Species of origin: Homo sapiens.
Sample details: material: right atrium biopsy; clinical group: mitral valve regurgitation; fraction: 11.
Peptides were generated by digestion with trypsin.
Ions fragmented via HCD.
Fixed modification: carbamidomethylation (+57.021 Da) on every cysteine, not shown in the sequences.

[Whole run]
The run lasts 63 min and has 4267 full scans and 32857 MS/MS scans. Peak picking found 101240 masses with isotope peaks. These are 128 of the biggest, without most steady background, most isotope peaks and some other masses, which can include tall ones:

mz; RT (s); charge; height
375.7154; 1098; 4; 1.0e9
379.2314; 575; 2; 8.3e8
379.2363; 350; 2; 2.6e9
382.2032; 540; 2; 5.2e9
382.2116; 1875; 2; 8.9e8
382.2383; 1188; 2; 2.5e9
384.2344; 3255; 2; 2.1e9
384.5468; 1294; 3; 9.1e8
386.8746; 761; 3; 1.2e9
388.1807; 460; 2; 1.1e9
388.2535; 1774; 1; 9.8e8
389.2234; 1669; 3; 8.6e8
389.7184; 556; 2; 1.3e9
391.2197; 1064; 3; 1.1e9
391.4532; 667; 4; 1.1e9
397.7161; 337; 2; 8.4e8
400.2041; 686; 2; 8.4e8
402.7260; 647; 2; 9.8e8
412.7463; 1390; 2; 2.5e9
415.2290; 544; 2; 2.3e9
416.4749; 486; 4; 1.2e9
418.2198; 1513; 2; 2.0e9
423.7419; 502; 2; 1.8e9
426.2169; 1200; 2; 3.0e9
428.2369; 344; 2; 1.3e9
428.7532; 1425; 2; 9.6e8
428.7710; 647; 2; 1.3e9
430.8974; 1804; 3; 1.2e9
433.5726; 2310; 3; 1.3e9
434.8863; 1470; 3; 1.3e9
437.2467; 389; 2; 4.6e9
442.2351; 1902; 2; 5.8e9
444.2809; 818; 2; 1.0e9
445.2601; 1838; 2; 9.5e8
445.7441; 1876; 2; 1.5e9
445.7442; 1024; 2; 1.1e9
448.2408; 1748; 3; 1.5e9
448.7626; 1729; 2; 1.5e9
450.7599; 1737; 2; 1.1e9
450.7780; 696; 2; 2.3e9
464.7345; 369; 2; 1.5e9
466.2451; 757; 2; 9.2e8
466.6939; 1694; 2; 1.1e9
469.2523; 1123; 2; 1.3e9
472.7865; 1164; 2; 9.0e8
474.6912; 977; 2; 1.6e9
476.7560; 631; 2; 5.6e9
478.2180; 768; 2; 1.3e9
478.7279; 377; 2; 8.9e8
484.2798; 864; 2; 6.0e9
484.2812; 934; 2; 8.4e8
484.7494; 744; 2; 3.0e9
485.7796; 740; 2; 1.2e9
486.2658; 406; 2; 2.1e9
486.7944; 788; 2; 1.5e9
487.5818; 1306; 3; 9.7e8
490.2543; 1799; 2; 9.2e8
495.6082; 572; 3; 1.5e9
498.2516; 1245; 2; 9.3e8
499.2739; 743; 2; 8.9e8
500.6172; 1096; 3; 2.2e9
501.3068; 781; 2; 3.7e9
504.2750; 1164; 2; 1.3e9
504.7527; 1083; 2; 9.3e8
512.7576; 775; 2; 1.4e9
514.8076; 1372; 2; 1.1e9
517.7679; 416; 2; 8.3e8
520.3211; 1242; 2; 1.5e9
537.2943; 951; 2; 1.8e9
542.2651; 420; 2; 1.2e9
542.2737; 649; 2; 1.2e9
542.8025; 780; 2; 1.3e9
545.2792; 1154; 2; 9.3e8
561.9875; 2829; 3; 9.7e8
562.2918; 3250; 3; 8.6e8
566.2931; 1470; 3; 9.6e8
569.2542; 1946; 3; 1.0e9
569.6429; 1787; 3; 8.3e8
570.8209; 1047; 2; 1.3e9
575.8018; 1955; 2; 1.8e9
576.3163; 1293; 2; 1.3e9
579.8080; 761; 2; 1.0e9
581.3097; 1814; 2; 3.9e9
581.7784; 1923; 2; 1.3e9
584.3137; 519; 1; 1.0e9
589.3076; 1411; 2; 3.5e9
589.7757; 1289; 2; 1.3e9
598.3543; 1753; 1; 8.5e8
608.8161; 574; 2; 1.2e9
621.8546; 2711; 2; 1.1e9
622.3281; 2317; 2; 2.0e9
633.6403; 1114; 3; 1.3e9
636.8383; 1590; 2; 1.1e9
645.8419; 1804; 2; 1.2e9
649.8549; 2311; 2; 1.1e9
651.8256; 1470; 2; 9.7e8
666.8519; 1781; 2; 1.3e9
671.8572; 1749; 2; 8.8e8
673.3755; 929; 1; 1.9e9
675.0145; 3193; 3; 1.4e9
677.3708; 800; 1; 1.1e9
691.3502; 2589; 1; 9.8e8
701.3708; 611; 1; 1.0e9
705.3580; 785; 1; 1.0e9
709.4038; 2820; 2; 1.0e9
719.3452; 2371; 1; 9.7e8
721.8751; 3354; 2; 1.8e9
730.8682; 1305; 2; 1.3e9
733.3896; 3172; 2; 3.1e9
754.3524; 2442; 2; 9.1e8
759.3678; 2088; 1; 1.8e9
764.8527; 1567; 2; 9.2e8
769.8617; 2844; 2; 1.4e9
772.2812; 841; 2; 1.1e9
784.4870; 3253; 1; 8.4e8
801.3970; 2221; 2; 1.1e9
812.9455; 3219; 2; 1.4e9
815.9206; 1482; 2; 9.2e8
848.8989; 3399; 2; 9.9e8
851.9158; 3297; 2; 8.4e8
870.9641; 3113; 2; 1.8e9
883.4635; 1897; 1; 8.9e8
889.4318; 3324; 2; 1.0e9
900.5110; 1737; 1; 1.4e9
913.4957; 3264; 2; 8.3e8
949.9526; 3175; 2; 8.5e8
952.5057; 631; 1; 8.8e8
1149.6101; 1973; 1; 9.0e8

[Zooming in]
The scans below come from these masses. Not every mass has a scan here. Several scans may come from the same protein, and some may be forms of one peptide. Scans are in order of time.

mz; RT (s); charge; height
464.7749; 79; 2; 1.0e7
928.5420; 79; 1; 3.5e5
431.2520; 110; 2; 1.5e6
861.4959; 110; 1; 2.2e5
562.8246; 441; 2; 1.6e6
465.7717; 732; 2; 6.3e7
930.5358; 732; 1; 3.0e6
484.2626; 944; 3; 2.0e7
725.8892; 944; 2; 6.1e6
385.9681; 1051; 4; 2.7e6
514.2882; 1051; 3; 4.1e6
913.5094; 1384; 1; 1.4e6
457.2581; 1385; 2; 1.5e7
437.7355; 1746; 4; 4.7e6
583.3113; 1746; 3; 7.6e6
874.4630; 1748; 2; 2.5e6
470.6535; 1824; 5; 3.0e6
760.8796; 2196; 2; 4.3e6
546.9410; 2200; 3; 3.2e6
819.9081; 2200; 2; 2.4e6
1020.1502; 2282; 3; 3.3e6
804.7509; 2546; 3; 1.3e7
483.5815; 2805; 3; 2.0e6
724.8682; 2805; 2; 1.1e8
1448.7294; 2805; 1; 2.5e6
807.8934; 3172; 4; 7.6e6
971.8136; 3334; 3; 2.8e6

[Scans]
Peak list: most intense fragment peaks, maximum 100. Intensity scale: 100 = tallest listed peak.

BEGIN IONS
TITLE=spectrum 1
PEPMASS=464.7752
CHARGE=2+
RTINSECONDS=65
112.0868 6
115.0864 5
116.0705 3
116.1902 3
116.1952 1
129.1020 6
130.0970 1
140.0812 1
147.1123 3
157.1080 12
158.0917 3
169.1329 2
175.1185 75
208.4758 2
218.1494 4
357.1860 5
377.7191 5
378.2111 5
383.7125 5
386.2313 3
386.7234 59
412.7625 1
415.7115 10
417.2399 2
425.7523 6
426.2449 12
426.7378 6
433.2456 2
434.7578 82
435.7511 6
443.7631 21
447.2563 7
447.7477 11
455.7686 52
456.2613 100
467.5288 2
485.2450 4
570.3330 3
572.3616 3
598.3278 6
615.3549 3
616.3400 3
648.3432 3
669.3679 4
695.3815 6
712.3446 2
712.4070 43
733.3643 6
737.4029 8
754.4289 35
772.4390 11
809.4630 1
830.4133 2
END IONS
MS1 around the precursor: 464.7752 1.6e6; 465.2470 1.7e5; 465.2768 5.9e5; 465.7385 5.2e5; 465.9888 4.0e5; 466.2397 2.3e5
Ions assigned: 175.12 -> y1 | 572.36 -> y4 | 772.44 -> y6 | 386.72 -> y6++ | 357.19 -> b3 | 485.25 -> b4 | 598.33 -> b5 | 754.43 -> b6 | 377.72 -> b6++ | 157.11 -> y1-H2O | 158.09 -> y1-NH3 | 378.21 -> y6-NH3++ | 737.40 -> b6-NH3 | 570.33 -> a5 | 455.77 -> precursor-H2O++ | 456.26 -> precursor-NH3++ | 112.09 -> immonium R-NH3
Match: RAEQLRR, probable, 85%

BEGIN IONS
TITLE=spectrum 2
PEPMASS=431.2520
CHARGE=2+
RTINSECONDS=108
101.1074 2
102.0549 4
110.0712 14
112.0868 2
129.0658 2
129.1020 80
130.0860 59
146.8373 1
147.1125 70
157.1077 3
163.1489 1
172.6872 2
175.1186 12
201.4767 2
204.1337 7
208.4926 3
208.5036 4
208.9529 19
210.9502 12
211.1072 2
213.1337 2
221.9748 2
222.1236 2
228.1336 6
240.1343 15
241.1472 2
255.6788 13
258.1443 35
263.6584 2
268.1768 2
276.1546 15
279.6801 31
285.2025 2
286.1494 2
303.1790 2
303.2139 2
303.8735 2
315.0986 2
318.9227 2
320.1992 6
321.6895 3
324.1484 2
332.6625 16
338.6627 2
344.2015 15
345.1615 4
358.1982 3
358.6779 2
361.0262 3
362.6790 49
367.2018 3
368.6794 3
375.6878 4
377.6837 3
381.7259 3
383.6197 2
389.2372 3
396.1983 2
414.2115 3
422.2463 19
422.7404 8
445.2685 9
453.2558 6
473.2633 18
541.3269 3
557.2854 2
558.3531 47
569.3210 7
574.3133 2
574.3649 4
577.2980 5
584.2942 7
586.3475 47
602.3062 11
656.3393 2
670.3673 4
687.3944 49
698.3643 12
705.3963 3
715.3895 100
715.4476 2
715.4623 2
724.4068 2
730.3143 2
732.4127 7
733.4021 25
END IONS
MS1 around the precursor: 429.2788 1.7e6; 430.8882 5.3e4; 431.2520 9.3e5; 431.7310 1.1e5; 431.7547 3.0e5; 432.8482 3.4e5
Ions assigned: 147.11 -> y1 | 276.15 -> y2 | 389.24 -> y3 | 577.30 -> y5 | 705.40 -> y6 | 285.20 -> b2 | 473.26 -> b4 | 586.35 -> b5 | 715.39 -> b6 | 358.20 -> b6++ | 129.10 -> y1-H2O | 130.09 -> y1-NH3 | 258.14 -> y2-H2O | 268.18 -> b2-NH3 | 569.32 -> b5-NH3 | 698.36 -> b6-NH3 | 445.27 -> a4 | 558.35 -> a5 | 687.39 -> a6 | 422.25 -> precursor-H2O++ | 422.74 -> precursor-NH3++ | 101.11 -> immonium K | 102.05 -> immonium E | 112.09 -> immonium R-NH3
Match: RKGMLEK, probable, 95%

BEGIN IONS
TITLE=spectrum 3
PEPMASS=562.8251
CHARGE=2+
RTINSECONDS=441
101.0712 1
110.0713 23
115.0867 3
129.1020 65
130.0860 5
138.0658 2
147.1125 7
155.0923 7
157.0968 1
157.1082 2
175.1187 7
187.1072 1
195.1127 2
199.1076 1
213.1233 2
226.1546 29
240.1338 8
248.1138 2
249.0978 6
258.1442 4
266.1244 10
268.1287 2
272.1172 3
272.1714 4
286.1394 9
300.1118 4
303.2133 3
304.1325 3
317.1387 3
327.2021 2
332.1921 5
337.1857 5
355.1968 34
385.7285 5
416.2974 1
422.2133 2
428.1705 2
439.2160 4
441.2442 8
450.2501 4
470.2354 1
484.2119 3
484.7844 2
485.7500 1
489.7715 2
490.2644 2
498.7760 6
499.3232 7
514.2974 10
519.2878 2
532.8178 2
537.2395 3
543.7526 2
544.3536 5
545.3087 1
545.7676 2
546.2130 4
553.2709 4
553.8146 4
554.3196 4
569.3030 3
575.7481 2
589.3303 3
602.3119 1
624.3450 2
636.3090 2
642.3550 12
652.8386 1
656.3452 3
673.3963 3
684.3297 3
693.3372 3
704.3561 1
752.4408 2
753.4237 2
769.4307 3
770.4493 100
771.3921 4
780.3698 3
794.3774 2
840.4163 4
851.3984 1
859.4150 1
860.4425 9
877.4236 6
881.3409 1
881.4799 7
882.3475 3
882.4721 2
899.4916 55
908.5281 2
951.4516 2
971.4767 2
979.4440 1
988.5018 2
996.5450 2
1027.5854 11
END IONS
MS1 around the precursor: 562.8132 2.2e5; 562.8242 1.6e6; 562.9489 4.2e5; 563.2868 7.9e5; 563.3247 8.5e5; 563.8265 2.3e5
Ions assigned: none made
Match: no peptide assigned

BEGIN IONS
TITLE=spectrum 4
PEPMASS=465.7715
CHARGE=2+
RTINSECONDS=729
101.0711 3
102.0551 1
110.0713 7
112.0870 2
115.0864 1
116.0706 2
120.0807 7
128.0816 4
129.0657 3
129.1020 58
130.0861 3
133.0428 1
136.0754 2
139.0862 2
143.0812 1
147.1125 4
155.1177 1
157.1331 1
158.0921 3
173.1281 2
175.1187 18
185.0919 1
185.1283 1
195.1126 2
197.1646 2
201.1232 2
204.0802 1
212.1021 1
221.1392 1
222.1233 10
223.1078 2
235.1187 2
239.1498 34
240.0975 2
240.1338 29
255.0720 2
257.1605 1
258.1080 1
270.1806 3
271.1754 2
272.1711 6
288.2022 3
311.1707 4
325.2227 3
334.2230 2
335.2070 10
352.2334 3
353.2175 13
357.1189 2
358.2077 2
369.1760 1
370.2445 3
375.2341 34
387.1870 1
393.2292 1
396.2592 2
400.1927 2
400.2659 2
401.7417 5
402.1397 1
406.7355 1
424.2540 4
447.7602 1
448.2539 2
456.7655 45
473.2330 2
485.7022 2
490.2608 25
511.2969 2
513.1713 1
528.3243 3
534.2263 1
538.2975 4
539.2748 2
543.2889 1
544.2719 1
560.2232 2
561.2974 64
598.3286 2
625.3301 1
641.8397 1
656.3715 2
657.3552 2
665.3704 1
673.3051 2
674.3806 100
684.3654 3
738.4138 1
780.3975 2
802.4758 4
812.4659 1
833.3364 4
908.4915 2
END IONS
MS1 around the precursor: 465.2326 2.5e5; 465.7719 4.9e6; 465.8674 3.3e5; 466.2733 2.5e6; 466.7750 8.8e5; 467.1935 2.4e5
Ions assigned: 175.12 -> y1 | 288.20 -> y2 | 375.23 -> y3 | 490.26 -> y4 | 561.30 -> y5 | 674.38 -> y6 | 802.48 -> y7 | 401.74 -> y7++ | 257.16 -> b2 | 370.24 -> b3 | 158.09 -> y1-NH3 | 271.18 -> y2-NH3 | 358.21 -> y3-NH3 | 473.23 -> y4-NH3 | 543.29 -> y5-H2O | 544.27 -> y5-NH3 | 656.37 -> y6-H2O | 657.36 -> y6-NH3 | 393.23 -> y7-NH3++ | 239.15 -> b2-H2O | 240.13 -> b2-NH3 | 352.23 -> b3-H2O | 353.22 -> b3-NH3 | 424.25 -> b4-NH3 | 538.30 -> b5-H2O | 625.33 -> b6-H2O | 738.41 -> b7-H2O | 101.07 -> a1 | 456.77 -> precursor-H2O++ | 157.13 -> internal-LA-CO | 173.13 -> internal-SL-CO | 185.13 -> internal-LA | 201.12 -> internal-SL | 387.19 -> internal-LADS | 112.09 -> immonium R-NH3
Match: QKLADSLR, confident, 99%

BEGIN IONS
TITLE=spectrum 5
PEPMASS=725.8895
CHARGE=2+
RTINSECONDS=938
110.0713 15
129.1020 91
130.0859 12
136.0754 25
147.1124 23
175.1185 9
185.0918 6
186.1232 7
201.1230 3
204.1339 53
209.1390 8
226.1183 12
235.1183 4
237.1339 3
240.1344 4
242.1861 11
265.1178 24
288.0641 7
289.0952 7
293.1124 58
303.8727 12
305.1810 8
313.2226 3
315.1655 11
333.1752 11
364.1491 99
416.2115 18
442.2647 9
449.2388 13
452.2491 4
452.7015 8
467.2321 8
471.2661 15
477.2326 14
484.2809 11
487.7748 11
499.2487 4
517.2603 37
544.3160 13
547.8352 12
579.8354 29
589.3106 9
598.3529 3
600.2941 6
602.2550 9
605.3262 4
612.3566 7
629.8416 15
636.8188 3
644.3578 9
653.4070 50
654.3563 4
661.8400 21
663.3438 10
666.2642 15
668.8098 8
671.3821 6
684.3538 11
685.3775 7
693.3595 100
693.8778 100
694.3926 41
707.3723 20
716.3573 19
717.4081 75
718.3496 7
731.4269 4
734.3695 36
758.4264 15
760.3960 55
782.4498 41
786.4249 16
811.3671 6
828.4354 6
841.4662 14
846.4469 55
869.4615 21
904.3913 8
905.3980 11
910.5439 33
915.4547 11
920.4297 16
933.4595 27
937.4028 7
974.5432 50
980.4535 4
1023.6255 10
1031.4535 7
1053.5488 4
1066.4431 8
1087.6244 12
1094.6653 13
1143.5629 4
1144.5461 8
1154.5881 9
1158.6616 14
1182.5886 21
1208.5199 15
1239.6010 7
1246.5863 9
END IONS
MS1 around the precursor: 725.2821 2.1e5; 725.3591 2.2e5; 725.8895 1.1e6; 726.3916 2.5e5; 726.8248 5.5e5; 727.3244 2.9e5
Ions assigned: 147.11 -> y1 | 717.41 -> y6 | 846.45 -> y7 | 974.54 -> y8 | 487.77 -> y8++ | 1087.62 -> y9 | 544.32 -> y9++ | 1158.66 -> y10 | 579.84 -> y10++ | 644.36 -> y11++ | 293.11 -> b2 | 364.15 -> b3 | 477.23 -> b4 | 605.33 -> b5 | 734.37 -> b6 | 416.21 -> b7++ | 129.10 -> y1-H2O | 130.09 -> y1-NH3 | 653.41 -> y6-CH4SO | 782.45 -> y7-CH4SO | 828.44 -> y7-H2O | 910.54 -> y8-CH4SO | 1023.63 -> y9-CH4SO | 1094.67 -> y10-CH4SO | 547.84 -> y10-CH4SO++ | 612.36 -> y11-CH4SO++ | 716.36 -> b6-H2O | 265.12 -> a2 | 449.24 -> a4 | 313.22 -> internal-ALK | 442.26 -> internal-EALK | 136.08 -> immonium Y
Match: YEALKEPM[+15.9949]VARK, confident, 99%

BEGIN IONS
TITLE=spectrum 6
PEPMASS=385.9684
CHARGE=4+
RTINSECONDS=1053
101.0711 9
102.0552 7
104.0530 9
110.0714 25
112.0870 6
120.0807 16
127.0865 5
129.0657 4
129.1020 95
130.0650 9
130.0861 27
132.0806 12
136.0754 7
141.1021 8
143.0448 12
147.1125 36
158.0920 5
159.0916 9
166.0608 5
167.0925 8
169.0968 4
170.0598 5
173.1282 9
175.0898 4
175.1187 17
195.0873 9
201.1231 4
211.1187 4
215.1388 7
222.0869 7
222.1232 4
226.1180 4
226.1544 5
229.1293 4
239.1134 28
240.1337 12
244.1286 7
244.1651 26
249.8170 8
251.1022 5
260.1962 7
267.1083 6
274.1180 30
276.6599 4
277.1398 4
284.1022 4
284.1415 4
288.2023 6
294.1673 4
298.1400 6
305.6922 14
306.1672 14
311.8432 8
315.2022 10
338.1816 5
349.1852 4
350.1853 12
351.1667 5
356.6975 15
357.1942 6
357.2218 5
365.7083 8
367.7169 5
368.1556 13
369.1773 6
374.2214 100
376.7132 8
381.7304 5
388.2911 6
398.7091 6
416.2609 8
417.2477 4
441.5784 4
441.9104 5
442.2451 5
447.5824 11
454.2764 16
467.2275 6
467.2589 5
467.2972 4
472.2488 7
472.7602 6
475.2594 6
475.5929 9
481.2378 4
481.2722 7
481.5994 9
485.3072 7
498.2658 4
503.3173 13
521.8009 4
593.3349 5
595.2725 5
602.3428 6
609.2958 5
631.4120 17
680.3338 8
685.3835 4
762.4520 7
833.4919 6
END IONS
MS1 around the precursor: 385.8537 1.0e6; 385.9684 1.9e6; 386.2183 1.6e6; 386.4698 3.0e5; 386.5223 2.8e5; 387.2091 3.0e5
Ions assigned: 147.11 -> y1 | 260.20 -> y2 | 388.29 -> y3 | 503.32 -> y4 | 631.41 -> y5 | 762.45 -> y6 | 381.73 -> y6++ | 833.49 -> y7 | 417.25 -> y7++ | 481.27 -> y8++ | 602.34 -> y10++ | 447.58 -> y11+++ | 201.12 -> b2 | 338.18 -> b3 | 467.23 -> b4 | 129.10 -> y1-H2O | 130.09 -> y1-NH3 | 485.31 -> y4-H2O | 472.76 -> y8-NH3++ | 593.33 -> y10-H2O++ | 173.13 -> a2 | 368.16 -> internal-THE | 481.24 -> internal-THEL | 101.07 -> immonium Q | 102.06 -> immonium E | 104.05 -> immonium M | 110.07 -> immonium H
Match: VTHELQAMKDKIK, confident, 99%

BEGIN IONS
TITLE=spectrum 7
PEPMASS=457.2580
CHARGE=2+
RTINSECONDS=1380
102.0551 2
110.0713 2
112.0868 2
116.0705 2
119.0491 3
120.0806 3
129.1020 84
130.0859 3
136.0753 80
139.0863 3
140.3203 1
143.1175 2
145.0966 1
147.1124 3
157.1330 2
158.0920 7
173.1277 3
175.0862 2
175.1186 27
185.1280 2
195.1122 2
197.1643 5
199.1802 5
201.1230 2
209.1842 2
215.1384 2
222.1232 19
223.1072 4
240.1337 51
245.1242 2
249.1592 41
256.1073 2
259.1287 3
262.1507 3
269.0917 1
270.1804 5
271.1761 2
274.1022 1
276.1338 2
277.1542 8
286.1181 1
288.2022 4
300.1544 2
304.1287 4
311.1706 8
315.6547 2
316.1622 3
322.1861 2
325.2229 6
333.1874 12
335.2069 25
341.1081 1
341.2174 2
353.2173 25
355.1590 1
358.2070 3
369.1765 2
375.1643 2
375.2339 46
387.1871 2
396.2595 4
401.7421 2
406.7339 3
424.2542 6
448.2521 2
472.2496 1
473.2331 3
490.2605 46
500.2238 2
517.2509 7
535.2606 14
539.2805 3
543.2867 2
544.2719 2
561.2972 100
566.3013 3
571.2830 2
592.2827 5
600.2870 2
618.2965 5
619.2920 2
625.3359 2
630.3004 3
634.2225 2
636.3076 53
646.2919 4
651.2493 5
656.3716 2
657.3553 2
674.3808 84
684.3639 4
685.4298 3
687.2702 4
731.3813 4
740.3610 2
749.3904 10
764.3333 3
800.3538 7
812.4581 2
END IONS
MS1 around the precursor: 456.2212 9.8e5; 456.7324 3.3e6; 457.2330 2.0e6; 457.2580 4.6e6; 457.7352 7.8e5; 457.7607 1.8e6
Relative to scan 4, the neutral mass is about 17.03 Da lighter. The peaks in common include that scan's y1, y2, y3, y4, y5, y6 and y7++. Shifted by that mass: scan 4's b2 to 240.13, b3 to 353.22.
Ions assigned: 175.12 -> y1 | 288.20 -> y2 | 375.23 -> y3 | 490.26 -> y4 | 561.30 -> y5 | 674.38 -> y6 | 401.74 -> y7++ | 240.13 -> b2 | 353.22 -> b3 | 424.25 -> b4 | 539.28 -> b5 | 158.09 -> y1-NH3 | 271.18 -> y2-NH3 | 358.21 -> y3-NH3 | 472.25 -> y4-H2O | 473.23 -> y4-NH3 | 543.29 -> y5-H2O | 544.27 -> y5-NH3 | 656.37 -> y6-H2O | 657.36 -> y6-NH3 | 222.12 -> b2-H2O | 223.11 -> b2-NH3 | 335.21 -> b3-H2O | 325.22 -> a3 | 396.26 -> a4 | 448.25 -> precursor-H2O++ | 157.13 -> internal-LA-CO | 173.13 -> internal-SL-CO | 185.13 -> internal-LA | 201.12 -> internal-SL | 274.10 -> internal-ADS | 300.15 -> internal-LAD | 387.19 -> internal-LADS | 112.09 -> immonium R-NH3
Match: [-17.0265]-QKLADSLR, confident, 99%

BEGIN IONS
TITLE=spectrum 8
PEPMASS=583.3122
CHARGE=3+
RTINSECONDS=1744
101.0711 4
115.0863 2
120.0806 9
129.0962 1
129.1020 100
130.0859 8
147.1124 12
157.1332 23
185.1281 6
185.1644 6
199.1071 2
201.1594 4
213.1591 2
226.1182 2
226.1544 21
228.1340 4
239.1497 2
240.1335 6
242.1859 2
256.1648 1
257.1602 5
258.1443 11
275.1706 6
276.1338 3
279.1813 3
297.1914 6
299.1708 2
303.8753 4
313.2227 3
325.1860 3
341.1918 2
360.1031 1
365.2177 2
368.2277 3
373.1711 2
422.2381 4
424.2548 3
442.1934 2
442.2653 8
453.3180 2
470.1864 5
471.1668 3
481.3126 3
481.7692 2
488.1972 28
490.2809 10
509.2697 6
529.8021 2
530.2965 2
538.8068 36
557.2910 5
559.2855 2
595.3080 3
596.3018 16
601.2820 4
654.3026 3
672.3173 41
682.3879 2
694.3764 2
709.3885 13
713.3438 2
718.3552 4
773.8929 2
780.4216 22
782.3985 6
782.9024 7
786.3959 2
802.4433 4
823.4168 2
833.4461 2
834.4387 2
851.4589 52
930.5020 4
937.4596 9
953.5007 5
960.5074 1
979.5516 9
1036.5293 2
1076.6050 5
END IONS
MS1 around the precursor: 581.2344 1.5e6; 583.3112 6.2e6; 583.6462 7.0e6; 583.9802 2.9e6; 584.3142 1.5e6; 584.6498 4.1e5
Ions assigned: 147.11 -> y1 | 275.17 -> y2 | 422.24 -> y3 | 509.27 -> y4 | 596.30 -> y5 | 709.39 -> y6 | 780.42 -> y7 | 851.46 -> y8 | 979.55 -> y9 | 490.28 -> y9++ | 1076.61 -> y10 | 538.81 -> y10++ | 718.36 -> y13++ | 782.40 -> y14++ | 185.13 -> b2 | 313.22 -> b3 | 442.27 -> b4 | 557.29 -> b5 | 672.32 -> b6 | 129.10 -> y1-H2O | 130.09 -> y1-NH3 | 257.16 -> y2-H2O | 258.14 -> y2-NH3 | 833.45 -> y8-H2O | 834.44 -> y8-NH3 | 481.77 -> y9-NH3++ | 529.80 -> y10-H2O++ | 530.30 -> y10-NH3++ | 773.89 -> y14-NH3++ | 424.25 -> b4-H2O | 654.30 -> b6-H2O | 157.13 -> a2 | 226.15 -> internal-PK | 242.19 -> internal-LK | 256.16 -> internal-AAL | 276.13 -> internal-FQ | 297.19 -> internal-PKA | 360.10 -> internal-EDD | 368.23 -> internal-PKAA | 373.17 -> internal-KED | 481.31 -> internal-PKAAL | 488.20 -> internal-KEDD | 101.07 -> immonium Q | 120.08 -> immonium F | 782.90 -> y14++ isotope
Match: ALKEDDPKAALSSFQK, confident, 99%

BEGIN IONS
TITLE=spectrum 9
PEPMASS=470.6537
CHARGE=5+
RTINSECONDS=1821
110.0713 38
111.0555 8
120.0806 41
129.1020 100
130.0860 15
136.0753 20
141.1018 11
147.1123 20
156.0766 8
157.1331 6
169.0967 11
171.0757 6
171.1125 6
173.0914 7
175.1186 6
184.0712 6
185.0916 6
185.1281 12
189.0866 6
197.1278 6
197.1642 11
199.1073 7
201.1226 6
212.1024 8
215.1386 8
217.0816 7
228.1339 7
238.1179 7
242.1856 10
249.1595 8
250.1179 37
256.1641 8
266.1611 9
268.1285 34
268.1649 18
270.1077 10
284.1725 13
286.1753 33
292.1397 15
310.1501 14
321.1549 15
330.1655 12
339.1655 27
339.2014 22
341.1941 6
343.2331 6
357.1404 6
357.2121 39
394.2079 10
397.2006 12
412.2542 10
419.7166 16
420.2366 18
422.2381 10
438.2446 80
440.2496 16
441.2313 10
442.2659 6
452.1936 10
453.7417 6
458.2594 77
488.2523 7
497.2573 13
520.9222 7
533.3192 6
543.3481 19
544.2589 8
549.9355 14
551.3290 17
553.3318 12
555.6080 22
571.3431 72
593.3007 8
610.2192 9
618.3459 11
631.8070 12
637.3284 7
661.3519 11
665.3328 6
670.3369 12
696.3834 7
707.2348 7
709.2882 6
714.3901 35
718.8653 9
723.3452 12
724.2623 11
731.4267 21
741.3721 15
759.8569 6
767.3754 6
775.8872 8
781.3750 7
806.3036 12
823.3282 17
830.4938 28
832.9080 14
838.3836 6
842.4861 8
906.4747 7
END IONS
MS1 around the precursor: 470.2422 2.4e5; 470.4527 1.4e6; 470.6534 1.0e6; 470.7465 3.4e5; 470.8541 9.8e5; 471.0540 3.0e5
Ions assigned: 147.11 -> y1 | 284.17 -> y2 | 341.19 -> y3 | 438.24 -> y4 | 551.33 -> y5 | 714.39 -> y6 | 842.49 -> y7 | 661.35 -> y11++ | 718.87 -> y12++ | 775.89 -> y13++ | 832.91 -> y14++ | 555.61 -> y14+++ | 593.30 -> y15+++ | 242.19 -> b2 | 343.23 -> b3 | 458.26 -> b4 | 571.34 -> b5 | 286.18 -> b5++ | 129.10 -> y1-H2O | 130.09 -> y1-NH3 | 266.16 -> y2-H2O | 420.24 -> y4-H2O | 767.38 -> y13-NH3++ | 440.25 -> b4-H2O | 553.33 -> b5-H2O | 543.35 -> a5 | 268.16 -> internal-LPG | 292.14 -> internal-PGH | 330.17 -> internal-LTD | 110.07 -> immonium H | 136.08 -> immonium Y
Match: KLTDIINNDHENVKYLPGHK at M+1, confident, 99%

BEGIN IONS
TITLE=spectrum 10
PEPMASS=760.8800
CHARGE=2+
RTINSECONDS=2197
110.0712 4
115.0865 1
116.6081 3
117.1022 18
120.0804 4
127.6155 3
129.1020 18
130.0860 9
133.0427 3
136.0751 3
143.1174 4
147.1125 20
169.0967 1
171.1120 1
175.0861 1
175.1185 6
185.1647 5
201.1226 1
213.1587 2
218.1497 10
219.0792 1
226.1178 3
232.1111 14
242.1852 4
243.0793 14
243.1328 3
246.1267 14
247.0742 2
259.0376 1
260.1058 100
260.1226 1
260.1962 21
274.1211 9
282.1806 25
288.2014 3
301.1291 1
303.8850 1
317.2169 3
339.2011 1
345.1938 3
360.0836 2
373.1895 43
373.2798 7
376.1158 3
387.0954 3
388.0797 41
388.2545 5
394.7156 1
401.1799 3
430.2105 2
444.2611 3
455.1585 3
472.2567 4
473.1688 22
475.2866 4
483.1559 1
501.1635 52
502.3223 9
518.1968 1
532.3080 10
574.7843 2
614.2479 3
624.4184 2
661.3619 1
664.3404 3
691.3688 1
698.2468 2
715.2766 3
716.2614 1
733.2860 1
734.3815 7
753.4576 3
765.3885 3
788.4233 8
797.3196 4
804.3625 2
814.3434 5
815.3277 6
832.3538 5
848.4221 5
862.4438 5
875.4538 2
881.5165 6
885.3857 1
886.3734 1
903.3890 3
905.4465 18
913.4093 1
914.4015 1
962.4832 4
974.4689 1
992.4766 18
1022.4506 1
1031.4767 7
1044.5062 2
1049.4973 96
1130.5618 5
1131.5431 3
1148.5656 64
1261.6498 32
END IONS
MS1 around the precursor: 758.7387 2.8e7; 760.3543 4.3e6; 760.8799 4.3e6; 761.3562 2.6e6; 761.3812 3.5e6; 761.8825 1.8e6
Ions assigned: 147.11 -> y1 | 218.15 -> y2 | 317.22 -> y3 | 388.25 -> y4 | 475.29 -> y5 | 532.31 -> y6 | 734.38 -> y7 | 848.42 -> y8 | 905.45 -> y9 | 992.48 -> y10 | 1049.50 -> y11 | 1148.57 -> y12 | 574.78 -> y12++ | 1261.65 -> y13 | 260.11 -> b2 | 373.19 -> b3 | 472.26 -> b4 | 129.10 -> y1-H2O | 130.09 -> y1-NH3 | 201.12 -> y2-NH3 | 974.47 -> y10-H2O | 1130.56 -> y12-H2O | 1131.54 -> y12-NH3 | 232.11 -> a2 | 345.19 -> a3 | 444.26 -> a4 | 143.12 -> internal-AV-CO | 171.11 -> internal-AV | 185.16 -> internal-IV-CO | 213.16 -> internal-IV | 246.13 -> internal-CI-CO | 274.12 -> internal-CI | 430.21 -> internal-CIVG | 133.04 -> immonium C(cam)
Match: VCIVGSGNW[+15.9949]GSAVAK, probable, 90%

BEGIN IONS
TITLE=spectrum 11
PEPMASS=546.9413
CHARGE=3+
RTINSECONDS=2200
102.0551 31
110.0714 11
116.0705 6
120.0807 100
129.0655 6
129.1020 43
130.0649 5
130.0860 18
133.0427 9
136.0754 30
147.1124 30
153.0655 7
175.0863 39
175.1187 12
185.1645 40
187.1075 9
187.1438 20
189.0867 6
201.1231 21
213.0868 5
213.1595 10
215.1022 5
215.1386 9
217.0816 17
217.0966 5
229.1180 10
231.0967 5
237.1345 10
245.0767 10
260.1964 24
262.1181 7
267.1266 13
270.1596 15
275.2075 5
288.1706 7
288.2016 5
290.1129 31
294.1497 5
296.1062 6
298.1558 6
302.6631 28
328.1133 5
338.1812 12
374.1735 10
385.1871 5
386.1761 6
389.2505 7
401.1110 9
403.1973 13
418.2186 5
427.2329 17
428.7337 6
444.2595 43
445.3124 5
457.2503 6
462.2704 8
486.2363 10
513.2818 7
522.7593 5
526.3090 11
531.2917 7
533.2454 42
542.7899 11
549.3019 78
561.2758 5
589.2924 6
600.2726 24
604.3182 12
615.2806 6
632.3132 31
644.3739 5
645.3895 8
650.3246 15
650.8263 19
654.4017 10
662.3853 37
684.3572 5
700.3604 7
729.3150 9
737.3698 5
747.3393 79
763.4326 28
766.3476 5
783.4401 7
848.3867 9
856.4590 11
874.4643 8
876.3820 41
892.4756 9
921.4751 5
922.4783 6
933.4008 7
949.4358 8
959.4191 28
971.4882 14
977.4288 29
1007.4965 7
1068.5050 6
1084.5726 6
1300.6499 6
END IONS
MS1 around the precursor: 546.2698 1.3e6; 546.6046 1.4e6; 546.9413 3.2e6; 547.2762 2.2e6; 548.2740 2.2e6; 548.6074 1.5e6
Ions assigned: 147.11 -> y1 | 260.20 -> y2 | 462.27 -> y3 | 549.30 -> y4 | 662.39 -> y5 | 763.43 -> y6 | 892.48 -> y7 | 1007.50 -> y8 | 262.12 -> b2 | 418.22 -> b3 | 533.25 -> b4 | 267.13 -> b4++ | 632.31 -> b5 | 747.34 -> b6 | 374.17 -> b6++ | 876.38 -> b7 | 977.43 -> b8 | 129.10 -> y1-H2O | 130.09 -> y1-NH3 | 444.26 -> y3-H2O | 531.29 -> y4-H2O | 644.37 -> y5-H2O | 874.46 -> y7-H2O | 737.37 -> y12-H2O++ | 615.28 -> b5-NH3 | 959.42 -> b8-H2O | 604.32 -> a5 | 848.39 -> a7 | 949.44 -> a8 | 187.11 -> internal-DV-CO | 187.14 -> internal-TI-CO | 201.12 -> internal-IS | 213.09 -> internal-ET-H2O | 215.10 -> internal-DV | 215.14 -> internal-TI | 217.08 -> internal-DE-CO | 231.10 -> internal-ET | 245.08 -> internal-DE | 290.11 -> internal-SW[+15.9949] | 385.19 -> internal-ISW[+15.9949]-H2O | 386.18 -> internal-NRD | 403.20 -> internal-ISW[+15.9949] | 102.06 -> immonium E | 120.08 -> immonium F
Match: FNRDVDETISW[+15.9949]IK, probable, 90%

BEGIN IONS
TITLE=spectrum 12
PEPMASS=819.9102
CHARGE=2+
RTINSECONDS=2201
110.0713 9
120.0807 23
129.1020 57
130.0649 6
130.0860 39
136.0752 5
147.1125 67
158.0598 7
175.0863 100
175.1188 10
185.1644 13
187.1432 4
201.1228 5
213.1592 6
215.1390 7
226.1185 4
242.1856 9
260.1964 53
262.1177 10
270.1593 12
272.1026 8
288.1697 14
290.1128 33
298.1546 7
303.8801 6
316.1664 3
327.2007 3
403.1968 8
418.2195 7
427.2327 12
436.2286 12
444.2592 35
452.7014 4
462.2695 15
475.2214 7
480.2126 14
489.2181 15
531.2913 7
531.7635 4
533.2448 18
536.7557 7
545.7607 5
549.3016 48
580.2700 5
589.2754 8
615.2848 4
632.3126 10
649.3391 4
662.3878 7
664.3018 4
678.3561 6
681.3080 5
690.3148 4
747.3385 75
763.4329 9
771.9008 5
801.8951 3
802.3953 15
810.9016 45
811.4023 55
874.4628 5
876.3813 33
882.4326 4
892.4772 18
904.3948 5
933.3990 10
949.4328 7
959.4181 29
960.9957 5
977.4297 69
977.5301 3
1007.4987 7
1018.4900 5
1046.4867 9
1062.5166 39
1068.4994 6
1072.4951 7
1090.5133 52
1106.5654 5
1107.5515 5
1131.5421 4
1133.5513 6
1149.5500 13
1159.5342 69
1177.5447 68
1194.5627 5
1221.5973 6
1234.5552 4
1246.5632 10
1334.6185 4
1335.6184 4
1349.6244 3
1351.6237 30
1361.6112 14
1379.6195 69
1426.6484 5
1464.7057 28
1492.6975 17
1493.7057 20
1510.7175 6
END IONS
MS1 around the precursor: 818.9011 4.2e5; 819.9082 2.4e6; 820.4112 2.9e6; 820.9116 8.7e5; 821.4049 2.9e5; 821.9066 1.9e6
The same neutral mass as scan 11, at another charge and at about the same time. Shared peaks include scan 11's y1, y2, y3, y4, y5, y6, y7 and y8.
Ions assigned: 147.11 -> y1 | 260.20 -> y2 | 462.27 -> y3 | 549.30 -> y4 | 662.39 -> y5 | 763.43 -> y6 | 892.48 -> y7 | 1007.50 -> y8 | 1106.57 -> y9 | 1221.60 -> y10 | 262.12 -> b2 | 418.22 -> b3 | 533.24 -> b4 | 632.31 -> b5 | 747.34 -> b6 | 876.38 -> b7 | 977.43 -> b8 | 489.22 -> b8++ | 1090.51 -> b9 | 545.76 -> b9++ | 1177.54 -> b10 | 589.28 -> b10++ | 1379.62 -> b11 | 690.31 -> b11++ | 1492.70 -> b12 | 129.10 -> y1-H2O | 130.09 -> y1-NH3 | 242.19 -> y2-H2O | 444.26 -> y3-H2O | 531.29 -> y4-H2O | 874.46 -> y7-H2O | 615.28 -> b5-NH3 | 959.42 -> b8-H2O | 480.21 -> b8-H2O++ | 1072.50 -> b9-H2O | 536.76 -> b9-H2O++ | 1159.53 -> b10-H2O | 580.27 -> b10-H2O++ | 1361.61 -> b11-H2O | 681.31 -> b11-H2O++ | 949.43 -> a8 | 1062.52 -> a9 | 1149.55 -> a10 | 1351.62 -> a11 | 1464.71 -> a12 | 810.90 -> precursor-H2O++ | 187.14 -> internal-TI-CO | 201.12 -> internal-IS | 215.14 -> internal-TI | 272.10 -> internal-SW[+15.9949]-H2O | 288.17 -> internal-W[+15.9949]I-CO | 290.11 -> internal-SW[+15.9949] | 316.17 -> internal-W[+15.9949]I | 403.20 -> internal-ISW[+15.9949] | 120.08 -> immonium F | 811.40 -> precursor-H2O++ isotope | 1493.71 -> b12 isotope
Match: FNRDVDETISW[+15.9949]IK, probable, 90%

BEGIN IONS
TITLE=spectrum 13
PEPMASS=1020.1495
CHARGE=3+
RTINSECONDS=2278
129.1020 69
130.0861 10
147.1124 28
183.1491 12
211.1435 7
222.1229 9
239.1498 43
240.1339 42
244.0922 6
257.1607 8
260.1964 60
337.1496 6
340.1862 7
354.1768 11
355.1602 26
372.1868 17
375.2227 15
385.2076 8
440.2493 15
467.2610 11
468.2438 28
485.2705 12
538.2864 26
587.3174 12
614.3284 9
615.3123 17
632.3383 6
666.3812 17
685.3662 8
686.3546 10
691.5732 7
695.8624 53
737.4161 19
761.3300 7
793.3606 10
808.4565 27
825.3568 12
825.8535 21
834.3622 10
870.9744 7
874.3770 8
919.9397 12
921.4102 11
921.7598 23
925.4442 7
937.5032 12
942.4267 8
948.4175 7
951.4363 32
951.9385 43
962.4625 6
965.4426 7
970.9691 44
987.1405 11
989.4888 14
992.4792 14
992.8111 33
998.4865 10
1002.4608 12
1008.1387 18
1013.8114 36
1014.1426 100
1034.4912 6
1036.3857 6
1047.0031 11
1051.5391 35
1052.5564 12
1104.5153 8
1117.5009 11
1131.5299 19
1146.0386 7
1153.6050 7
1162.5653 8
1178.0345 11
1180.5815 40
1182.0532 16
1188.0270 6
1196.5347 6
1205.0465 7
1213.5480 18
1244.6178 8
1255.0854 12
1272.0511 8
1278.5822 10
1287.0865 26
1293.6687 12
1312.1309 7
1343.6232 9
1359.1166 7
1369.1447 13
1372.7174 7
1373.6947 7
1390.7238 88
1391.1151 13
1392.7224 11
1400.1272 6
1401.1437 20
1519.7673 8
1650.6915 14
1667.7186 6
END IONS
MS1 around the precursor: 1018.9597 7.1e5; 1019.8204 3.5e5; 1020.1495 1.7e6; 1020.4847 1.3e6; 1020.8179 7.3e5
Ions assigned: none made
Match: none found

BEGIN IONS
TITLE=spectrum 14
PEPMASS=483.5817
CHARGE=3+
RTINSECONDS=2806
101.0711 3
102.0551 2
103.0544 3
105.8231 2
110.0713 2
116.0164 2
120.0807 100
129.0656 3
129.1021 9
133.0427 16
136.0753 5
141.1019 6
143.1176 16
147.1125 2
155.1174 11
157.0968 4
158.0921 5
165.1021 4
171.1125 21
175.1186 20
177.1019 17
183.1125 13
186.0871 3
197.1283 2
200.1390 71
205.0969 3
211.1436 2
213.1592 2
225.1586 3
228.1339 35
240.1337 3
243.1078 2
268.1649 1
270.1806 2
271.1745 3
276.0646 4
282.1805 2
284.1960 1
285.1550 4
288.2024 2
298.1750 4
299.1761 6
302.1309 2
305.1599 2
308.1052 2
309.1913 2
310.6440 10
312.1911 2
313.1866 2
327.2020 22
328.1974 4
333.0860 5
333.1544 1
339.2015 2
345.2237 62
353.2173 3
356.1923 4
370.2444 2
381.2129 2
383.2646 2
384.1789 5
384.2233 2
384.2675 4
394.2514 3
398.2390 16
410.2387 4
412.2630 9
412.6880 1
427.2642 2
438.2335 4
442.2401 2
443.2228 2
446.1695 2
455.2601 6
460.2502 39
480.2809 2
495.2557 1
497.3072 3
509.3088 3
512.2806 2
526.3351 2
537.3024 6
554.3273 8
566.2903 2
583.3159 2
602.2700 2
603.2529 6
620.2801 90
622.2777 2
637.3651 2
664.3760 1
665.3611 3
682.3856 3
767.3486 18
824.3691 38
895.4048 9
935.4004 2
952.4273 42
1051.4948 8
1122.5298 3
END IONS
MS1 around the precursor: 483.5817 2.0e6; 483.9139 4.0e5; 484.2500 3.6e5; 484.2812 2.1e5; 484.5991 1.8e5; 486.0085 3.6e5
Ions assigned: 175.12 -> y1 | 288.20 -> y2 | 345.22 -> y3 | 460.25 -> y4 | 620.28 -> y5 | 310.64 -> y5++ | 767.35 -> y6 | 384.18 -> y6++ | 824.37 -> y7 | 412.69 -> y7++ | 895.40 -> y8 | 952.43 -> y9 | 1051.49 -> y10 | 1122.53 -> y11 | 228.13 -> b2 | 327.20 -> b3 | 398.24 -> b4 | 497.31 -> b5 | 554.33 -> b6 | 682.39 -> b8 | 158.09 -> y1-NH3 | 271.17 -> y2-NH3 | 328.20 -> y3-NH3 | 442.24 -> y4-H2O | 443.22 -> y4-NH3 | 602.27 -> y5-H2O | 603.25 -> y5-NH3 | 302.13 -> y5-NH3++ | 935.40 -> y9-NH3 | 309.19 -> b3-H2O | 381.21 -> b4-NH3 | 480.28 -> b5-NH3 | 537.30 -> b6-NH3 | 664.38 -> b8-H2O | 665.36 -> b8-NH3 | 200.14 -> a2 | 370.24 -> a4 | 526.34 -> a6 | 101.07 -> internal-GA-CO | 129.07 -> internal-GA | 129.10 -> internal-VG-CO | 143.12 -> internal-VA-CO | 157.10 -> internal-VG | 171.11 -> internal-VA | 177.10 -> internal-GF-CO | 186.09 -> internal-GAG | 205.10 -> internal-GF | 213.16 -> internal-IV | 270.18 -> internal-VAV | 276.06 -> internal-CD | 284.20 -> internal-IVA | 285.16 -> internal-VGAG | 308.11 -> internal-FC | 333.09 -> internal-CDG | 333.15 -> internal-GAGF | 383.26 -> internal-IVAV | 446.17 -> internal-CDGL | 120.08 -> immonium F | 133.04 -> immonium C(cam)
Match: NIVAVGAGFCDGLR, confident, 99%

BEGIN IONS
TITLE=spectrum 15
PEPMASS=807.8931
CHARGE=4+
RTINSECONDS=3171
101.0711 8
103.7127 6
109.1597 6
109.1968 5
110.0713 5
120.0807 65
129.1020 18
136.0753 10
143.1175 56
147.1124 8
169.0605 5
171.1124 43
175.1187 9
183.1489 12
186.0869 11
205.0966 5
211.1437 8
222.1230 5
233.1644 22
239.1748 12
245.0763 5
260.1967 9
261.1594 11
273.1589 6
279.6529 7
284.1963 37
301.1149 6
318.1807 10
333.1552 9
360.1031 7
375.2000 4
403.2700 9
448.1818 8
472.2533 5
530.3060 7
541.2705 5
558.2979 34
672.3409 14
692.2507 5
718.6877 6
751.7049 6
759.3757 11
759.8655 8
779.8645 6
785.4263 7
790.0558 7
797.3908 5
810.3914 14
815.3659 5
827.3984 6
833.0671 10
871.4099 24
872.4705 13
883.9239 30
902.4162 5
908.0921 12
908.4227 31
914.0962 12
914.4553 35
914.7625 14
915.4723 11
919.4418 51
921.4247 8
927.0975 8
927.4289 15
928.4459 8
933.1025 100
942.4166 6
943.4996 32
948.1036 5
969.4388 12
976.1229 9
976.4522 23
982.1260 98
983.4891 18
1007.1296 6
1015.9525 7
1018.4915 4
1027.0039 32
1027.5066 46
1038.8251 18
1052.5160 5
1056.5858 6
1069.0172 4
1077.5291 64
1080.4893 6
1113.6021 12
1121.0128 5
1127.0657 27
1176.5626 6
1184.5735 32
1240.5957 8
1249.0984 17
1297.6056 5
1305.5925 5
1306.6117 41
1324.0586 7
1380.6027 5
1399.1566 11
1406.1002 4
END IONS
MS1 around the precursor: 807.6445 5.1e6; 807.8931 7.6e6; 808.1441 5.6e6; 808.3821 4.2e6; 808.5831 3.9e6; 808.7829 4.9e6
Ions assigned: 175.12 -> y1 | 558.30 -> y5 | 279.65 -> y5++ | 672.34 -> y6 | 785.43 -> y7 | 1176.56 -> y10 | 1305.59 -> y11 | 759.87 -> y13++ | 810.39 -> y14++ | 919.44 -> y16++ | 983.49 -> y17++ | 1027.00 -> y18++ | 1077.53 -> y19++ | 718.69 -> y19+++ | 1127.07 -> y20++ | 751.70 -> y20+++ | 1184.57 -> y21++ | 790.06 -> y21+++ | 1249.10 -> y22++ | 833.07 -> y22+++ | 1306.61 -> y23++ | 871.41 -> y23+++ | 914.10 -> y24+++ | 1399.16 -> y25++ | 933.10 -> y25+++ | 982.13 -> y26+++ | 1038.83 -> y28+++ | 171.11 -> b2 | 284.20 -> b3 | 883.92 -> b17++ | 1018.49 -> b28+++ | 222.12 -> y4-H2O++ | 541.27 -> y5-NH3 | 1069.02 -> y19-NH3++ | 1240.60 -> y22-NH3++ | 1297.61 -> y23-H2O++ | 143.12 -> a2 | 186.09 -> internal-GQ | 205.10 -> internal-FG | 233.16 -> internal-IF-CO | 245.08 -> internal-DE | 261.16 -> internal-IF | 301.11 -> internal-GQD | 318.18 -> internal-GIF | 333.16 -> internal-FGQ | 360.10 -> internal-DED | 375.20 -> internal-GIFG | 448.18 -> internal-FGQD | 101.07 -> immonium Q | 120.08 -> immonium F | 1027.51 -> y18++ isotope
Match: IGIFGQDEDVTSKAFTGREFDELNPSAQR at M+1, probable, 95%; else IGIFGQ[+0.9840]DEDVTSKAFTGREFDELNPSAQR, unlikely, 5%

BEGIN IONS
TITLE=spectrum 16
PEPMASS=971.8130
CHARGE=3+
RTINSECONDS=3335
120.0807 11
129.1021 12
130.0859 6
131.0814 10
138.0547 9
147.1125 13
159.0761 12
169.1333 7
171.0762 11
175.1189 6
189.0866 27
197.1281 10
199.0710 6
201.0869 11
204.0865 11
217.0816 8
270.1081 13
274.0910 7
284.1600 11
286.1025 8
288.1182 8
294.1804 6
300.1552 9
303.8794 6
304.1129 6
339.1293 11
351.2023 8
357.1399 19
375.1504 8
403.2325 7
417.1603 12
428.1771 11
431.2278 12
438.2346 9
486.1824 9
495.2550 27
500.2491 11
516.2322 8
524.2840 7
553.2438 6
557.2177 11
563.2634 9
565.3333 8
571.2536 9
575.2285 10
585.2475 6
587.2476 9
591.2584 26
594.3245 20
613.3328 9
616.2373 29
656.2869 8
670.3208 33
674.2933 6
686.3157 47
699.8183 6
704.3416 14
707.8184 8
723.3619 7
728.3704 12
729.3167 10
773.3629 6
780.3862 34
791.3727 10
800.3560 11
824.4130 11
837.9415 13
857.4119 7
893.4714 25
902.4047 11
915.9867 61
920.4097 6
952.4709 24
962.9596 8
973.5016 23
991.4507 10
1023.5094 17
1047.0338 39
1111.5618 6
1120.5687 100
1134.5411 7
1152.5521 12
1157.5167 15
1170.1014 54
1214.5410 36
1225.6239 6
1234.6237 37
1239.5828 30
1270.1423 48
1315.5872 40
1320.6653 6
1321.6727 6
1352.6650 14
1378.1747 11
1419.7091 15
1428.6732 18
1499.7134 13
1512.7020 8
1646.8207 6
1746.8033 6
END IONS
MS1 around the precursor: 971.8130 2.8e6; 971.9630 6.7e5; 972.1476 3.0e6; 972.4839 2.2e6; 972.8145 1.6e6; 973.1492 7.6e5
Ions assigned: 147.11 -> y1 | 294.18 -> y2 | 351.20 -> y3 | 438.23 -> y4 | 495.26 -> y5 | 594.32 -> y6 | 723.36 -> y7 | 780.39 -> y8 | 893.47 -> y9 | 1419.71 -> y14 | 837.94 -> y16++ | 915.99 -> y18++ | 973.50 -> y19++ | 1047.03 -> y20++ | 1120.57 -> y21++ | 1170.10 -> y22++ | 1234.62 -> y23++ | 1270.14 -> y24++ | 1320.67 -> y25++ | 1378.17 -> y26++ | 159.08 -> b2 | 375.15 -> b4 | 575.23 -> b6 | 674.29 -> b7 | 129.10 -> y1-H2O | 130.09 -> y1-NH3 | 1111.56 -> y21-H2O++ | 1225.62 -> y23-H2O++ | 357.14 -> b4-H2O | 428.18 -> b5-H2O | 557.22 -> b6-H2O | 656.29 -> b7-H2O | 131.08 -> a2 | 169.13 -> internal-VP-CO | 189.09 -> internal-N[+0.9840]T-CO | 197.13 -> internal-VP | 199.07 -> internal-N[+0.9840]T-H2O | 201.09 -> internal-AE | 217.08 -> internal-N[+0.9840]T | 270.11 -> internal-N[+0.9840]TA-H2O | 284.16 -> internal-VPS | 286.10 -> internal-SN[+0.9840]T-H2O | 288.12 -> internal-N[+0.9840]TA | 300.16 -> internal-AEV | 304.11 -> internal-SN[+0.9840]T | 417.16 -> internal-N[+0.9840]TAE | 120.08 -> immonium F
Match: ASN[+0.9840]TAEVFFDGVRVPSENVLGEVGSGFK, confident, 98%

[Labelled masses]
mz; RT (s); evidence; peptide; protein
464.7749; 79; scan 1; RAEQLRR; PPP1R12B (or a close relative)
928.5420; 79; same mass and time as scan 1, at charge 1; RAEQLRR; PPP1R12B (or a close relative)
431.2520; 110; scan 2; RKGMLEK; SPTAN1
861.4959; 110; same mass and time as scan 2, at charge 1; RKGMLEK; SPTAN1
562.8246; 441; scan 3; no label; -
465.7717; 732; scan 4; QKLADSLR; SPTAN1
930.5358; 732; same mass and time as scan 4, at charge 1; QKLADSLR; SPTAN1
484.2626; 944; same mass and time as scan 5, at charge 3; YEALKEPM[+15.9949]VARK; SPTAN1
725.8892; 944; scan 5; YEALKEPM[+15.9949]VARK; SPTAN1
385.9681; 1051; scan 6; VTHELQAMKDKIK; PSMC3
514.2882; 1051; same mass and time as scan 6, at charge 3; VTHELQAMKDKIK; PSMC3
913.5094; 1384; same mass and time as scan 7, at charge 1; [-17.0265]-QKLADSLR; SPTAN1
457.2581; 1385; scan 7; [-17.0265]-QKLADSLR; SPTAN1
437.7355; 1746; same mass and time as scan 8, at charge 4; ALKEDDPKAALSSFQK; COPS2
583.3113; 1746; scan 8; ALKEDDPKAALSSFQK; COPS2
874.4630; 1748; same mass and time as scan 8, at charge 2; ALKEDDPKAALSSFQK; COPS2
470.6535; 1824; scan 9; KLTDIINNDHENVKYLPGHK at M+1; GPD1L
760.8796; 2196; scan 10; VCIVGSGNW[+15.9949]GSAVAK; GPD1L
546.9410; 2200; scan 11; FNRDVDETISW[+15.9949]IK; SPTAN1
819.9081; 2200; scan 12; FNRDVDETISW[+15.9949]IK; SPTAN1
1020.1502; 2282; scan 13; no label; -
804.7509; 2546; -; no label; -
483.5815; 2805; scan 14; NIVAVGAGFCDGLR; GPD1L
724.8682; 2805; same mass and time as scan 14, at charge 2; NIVAVGAGFCDGLR; GPD1L
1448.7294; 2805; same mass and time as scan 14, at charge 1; NIVAVGAGFCDGLR; GPD1L
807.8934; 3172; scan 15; IGIFGQDEDVTSKAFTGREFDELNPSAQR at M+1; ATP2A2
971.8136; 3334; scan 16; ASN[+0.9840]TAEVFFDGVRVPSENVLGEVGSGFK; ACADVL

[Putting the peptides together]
- Scans 2, 4, 5, 7, 11 and 12: 4 peptides of Spectrin alpha chain, non-erythrocytic 1 (SPTAN1, Q13813). These scans cover residues 260-272, 766-785 and 1083-1089 of its 2472 residues.
- Scans 9, 10 and 14: 3 peptides of Glycerol-3-phosphate dehydrogenase 1-like protein (GPD1L, Q8N335). These scans cover residues 8-22, 51-70 and 207-220 of its 351 residues.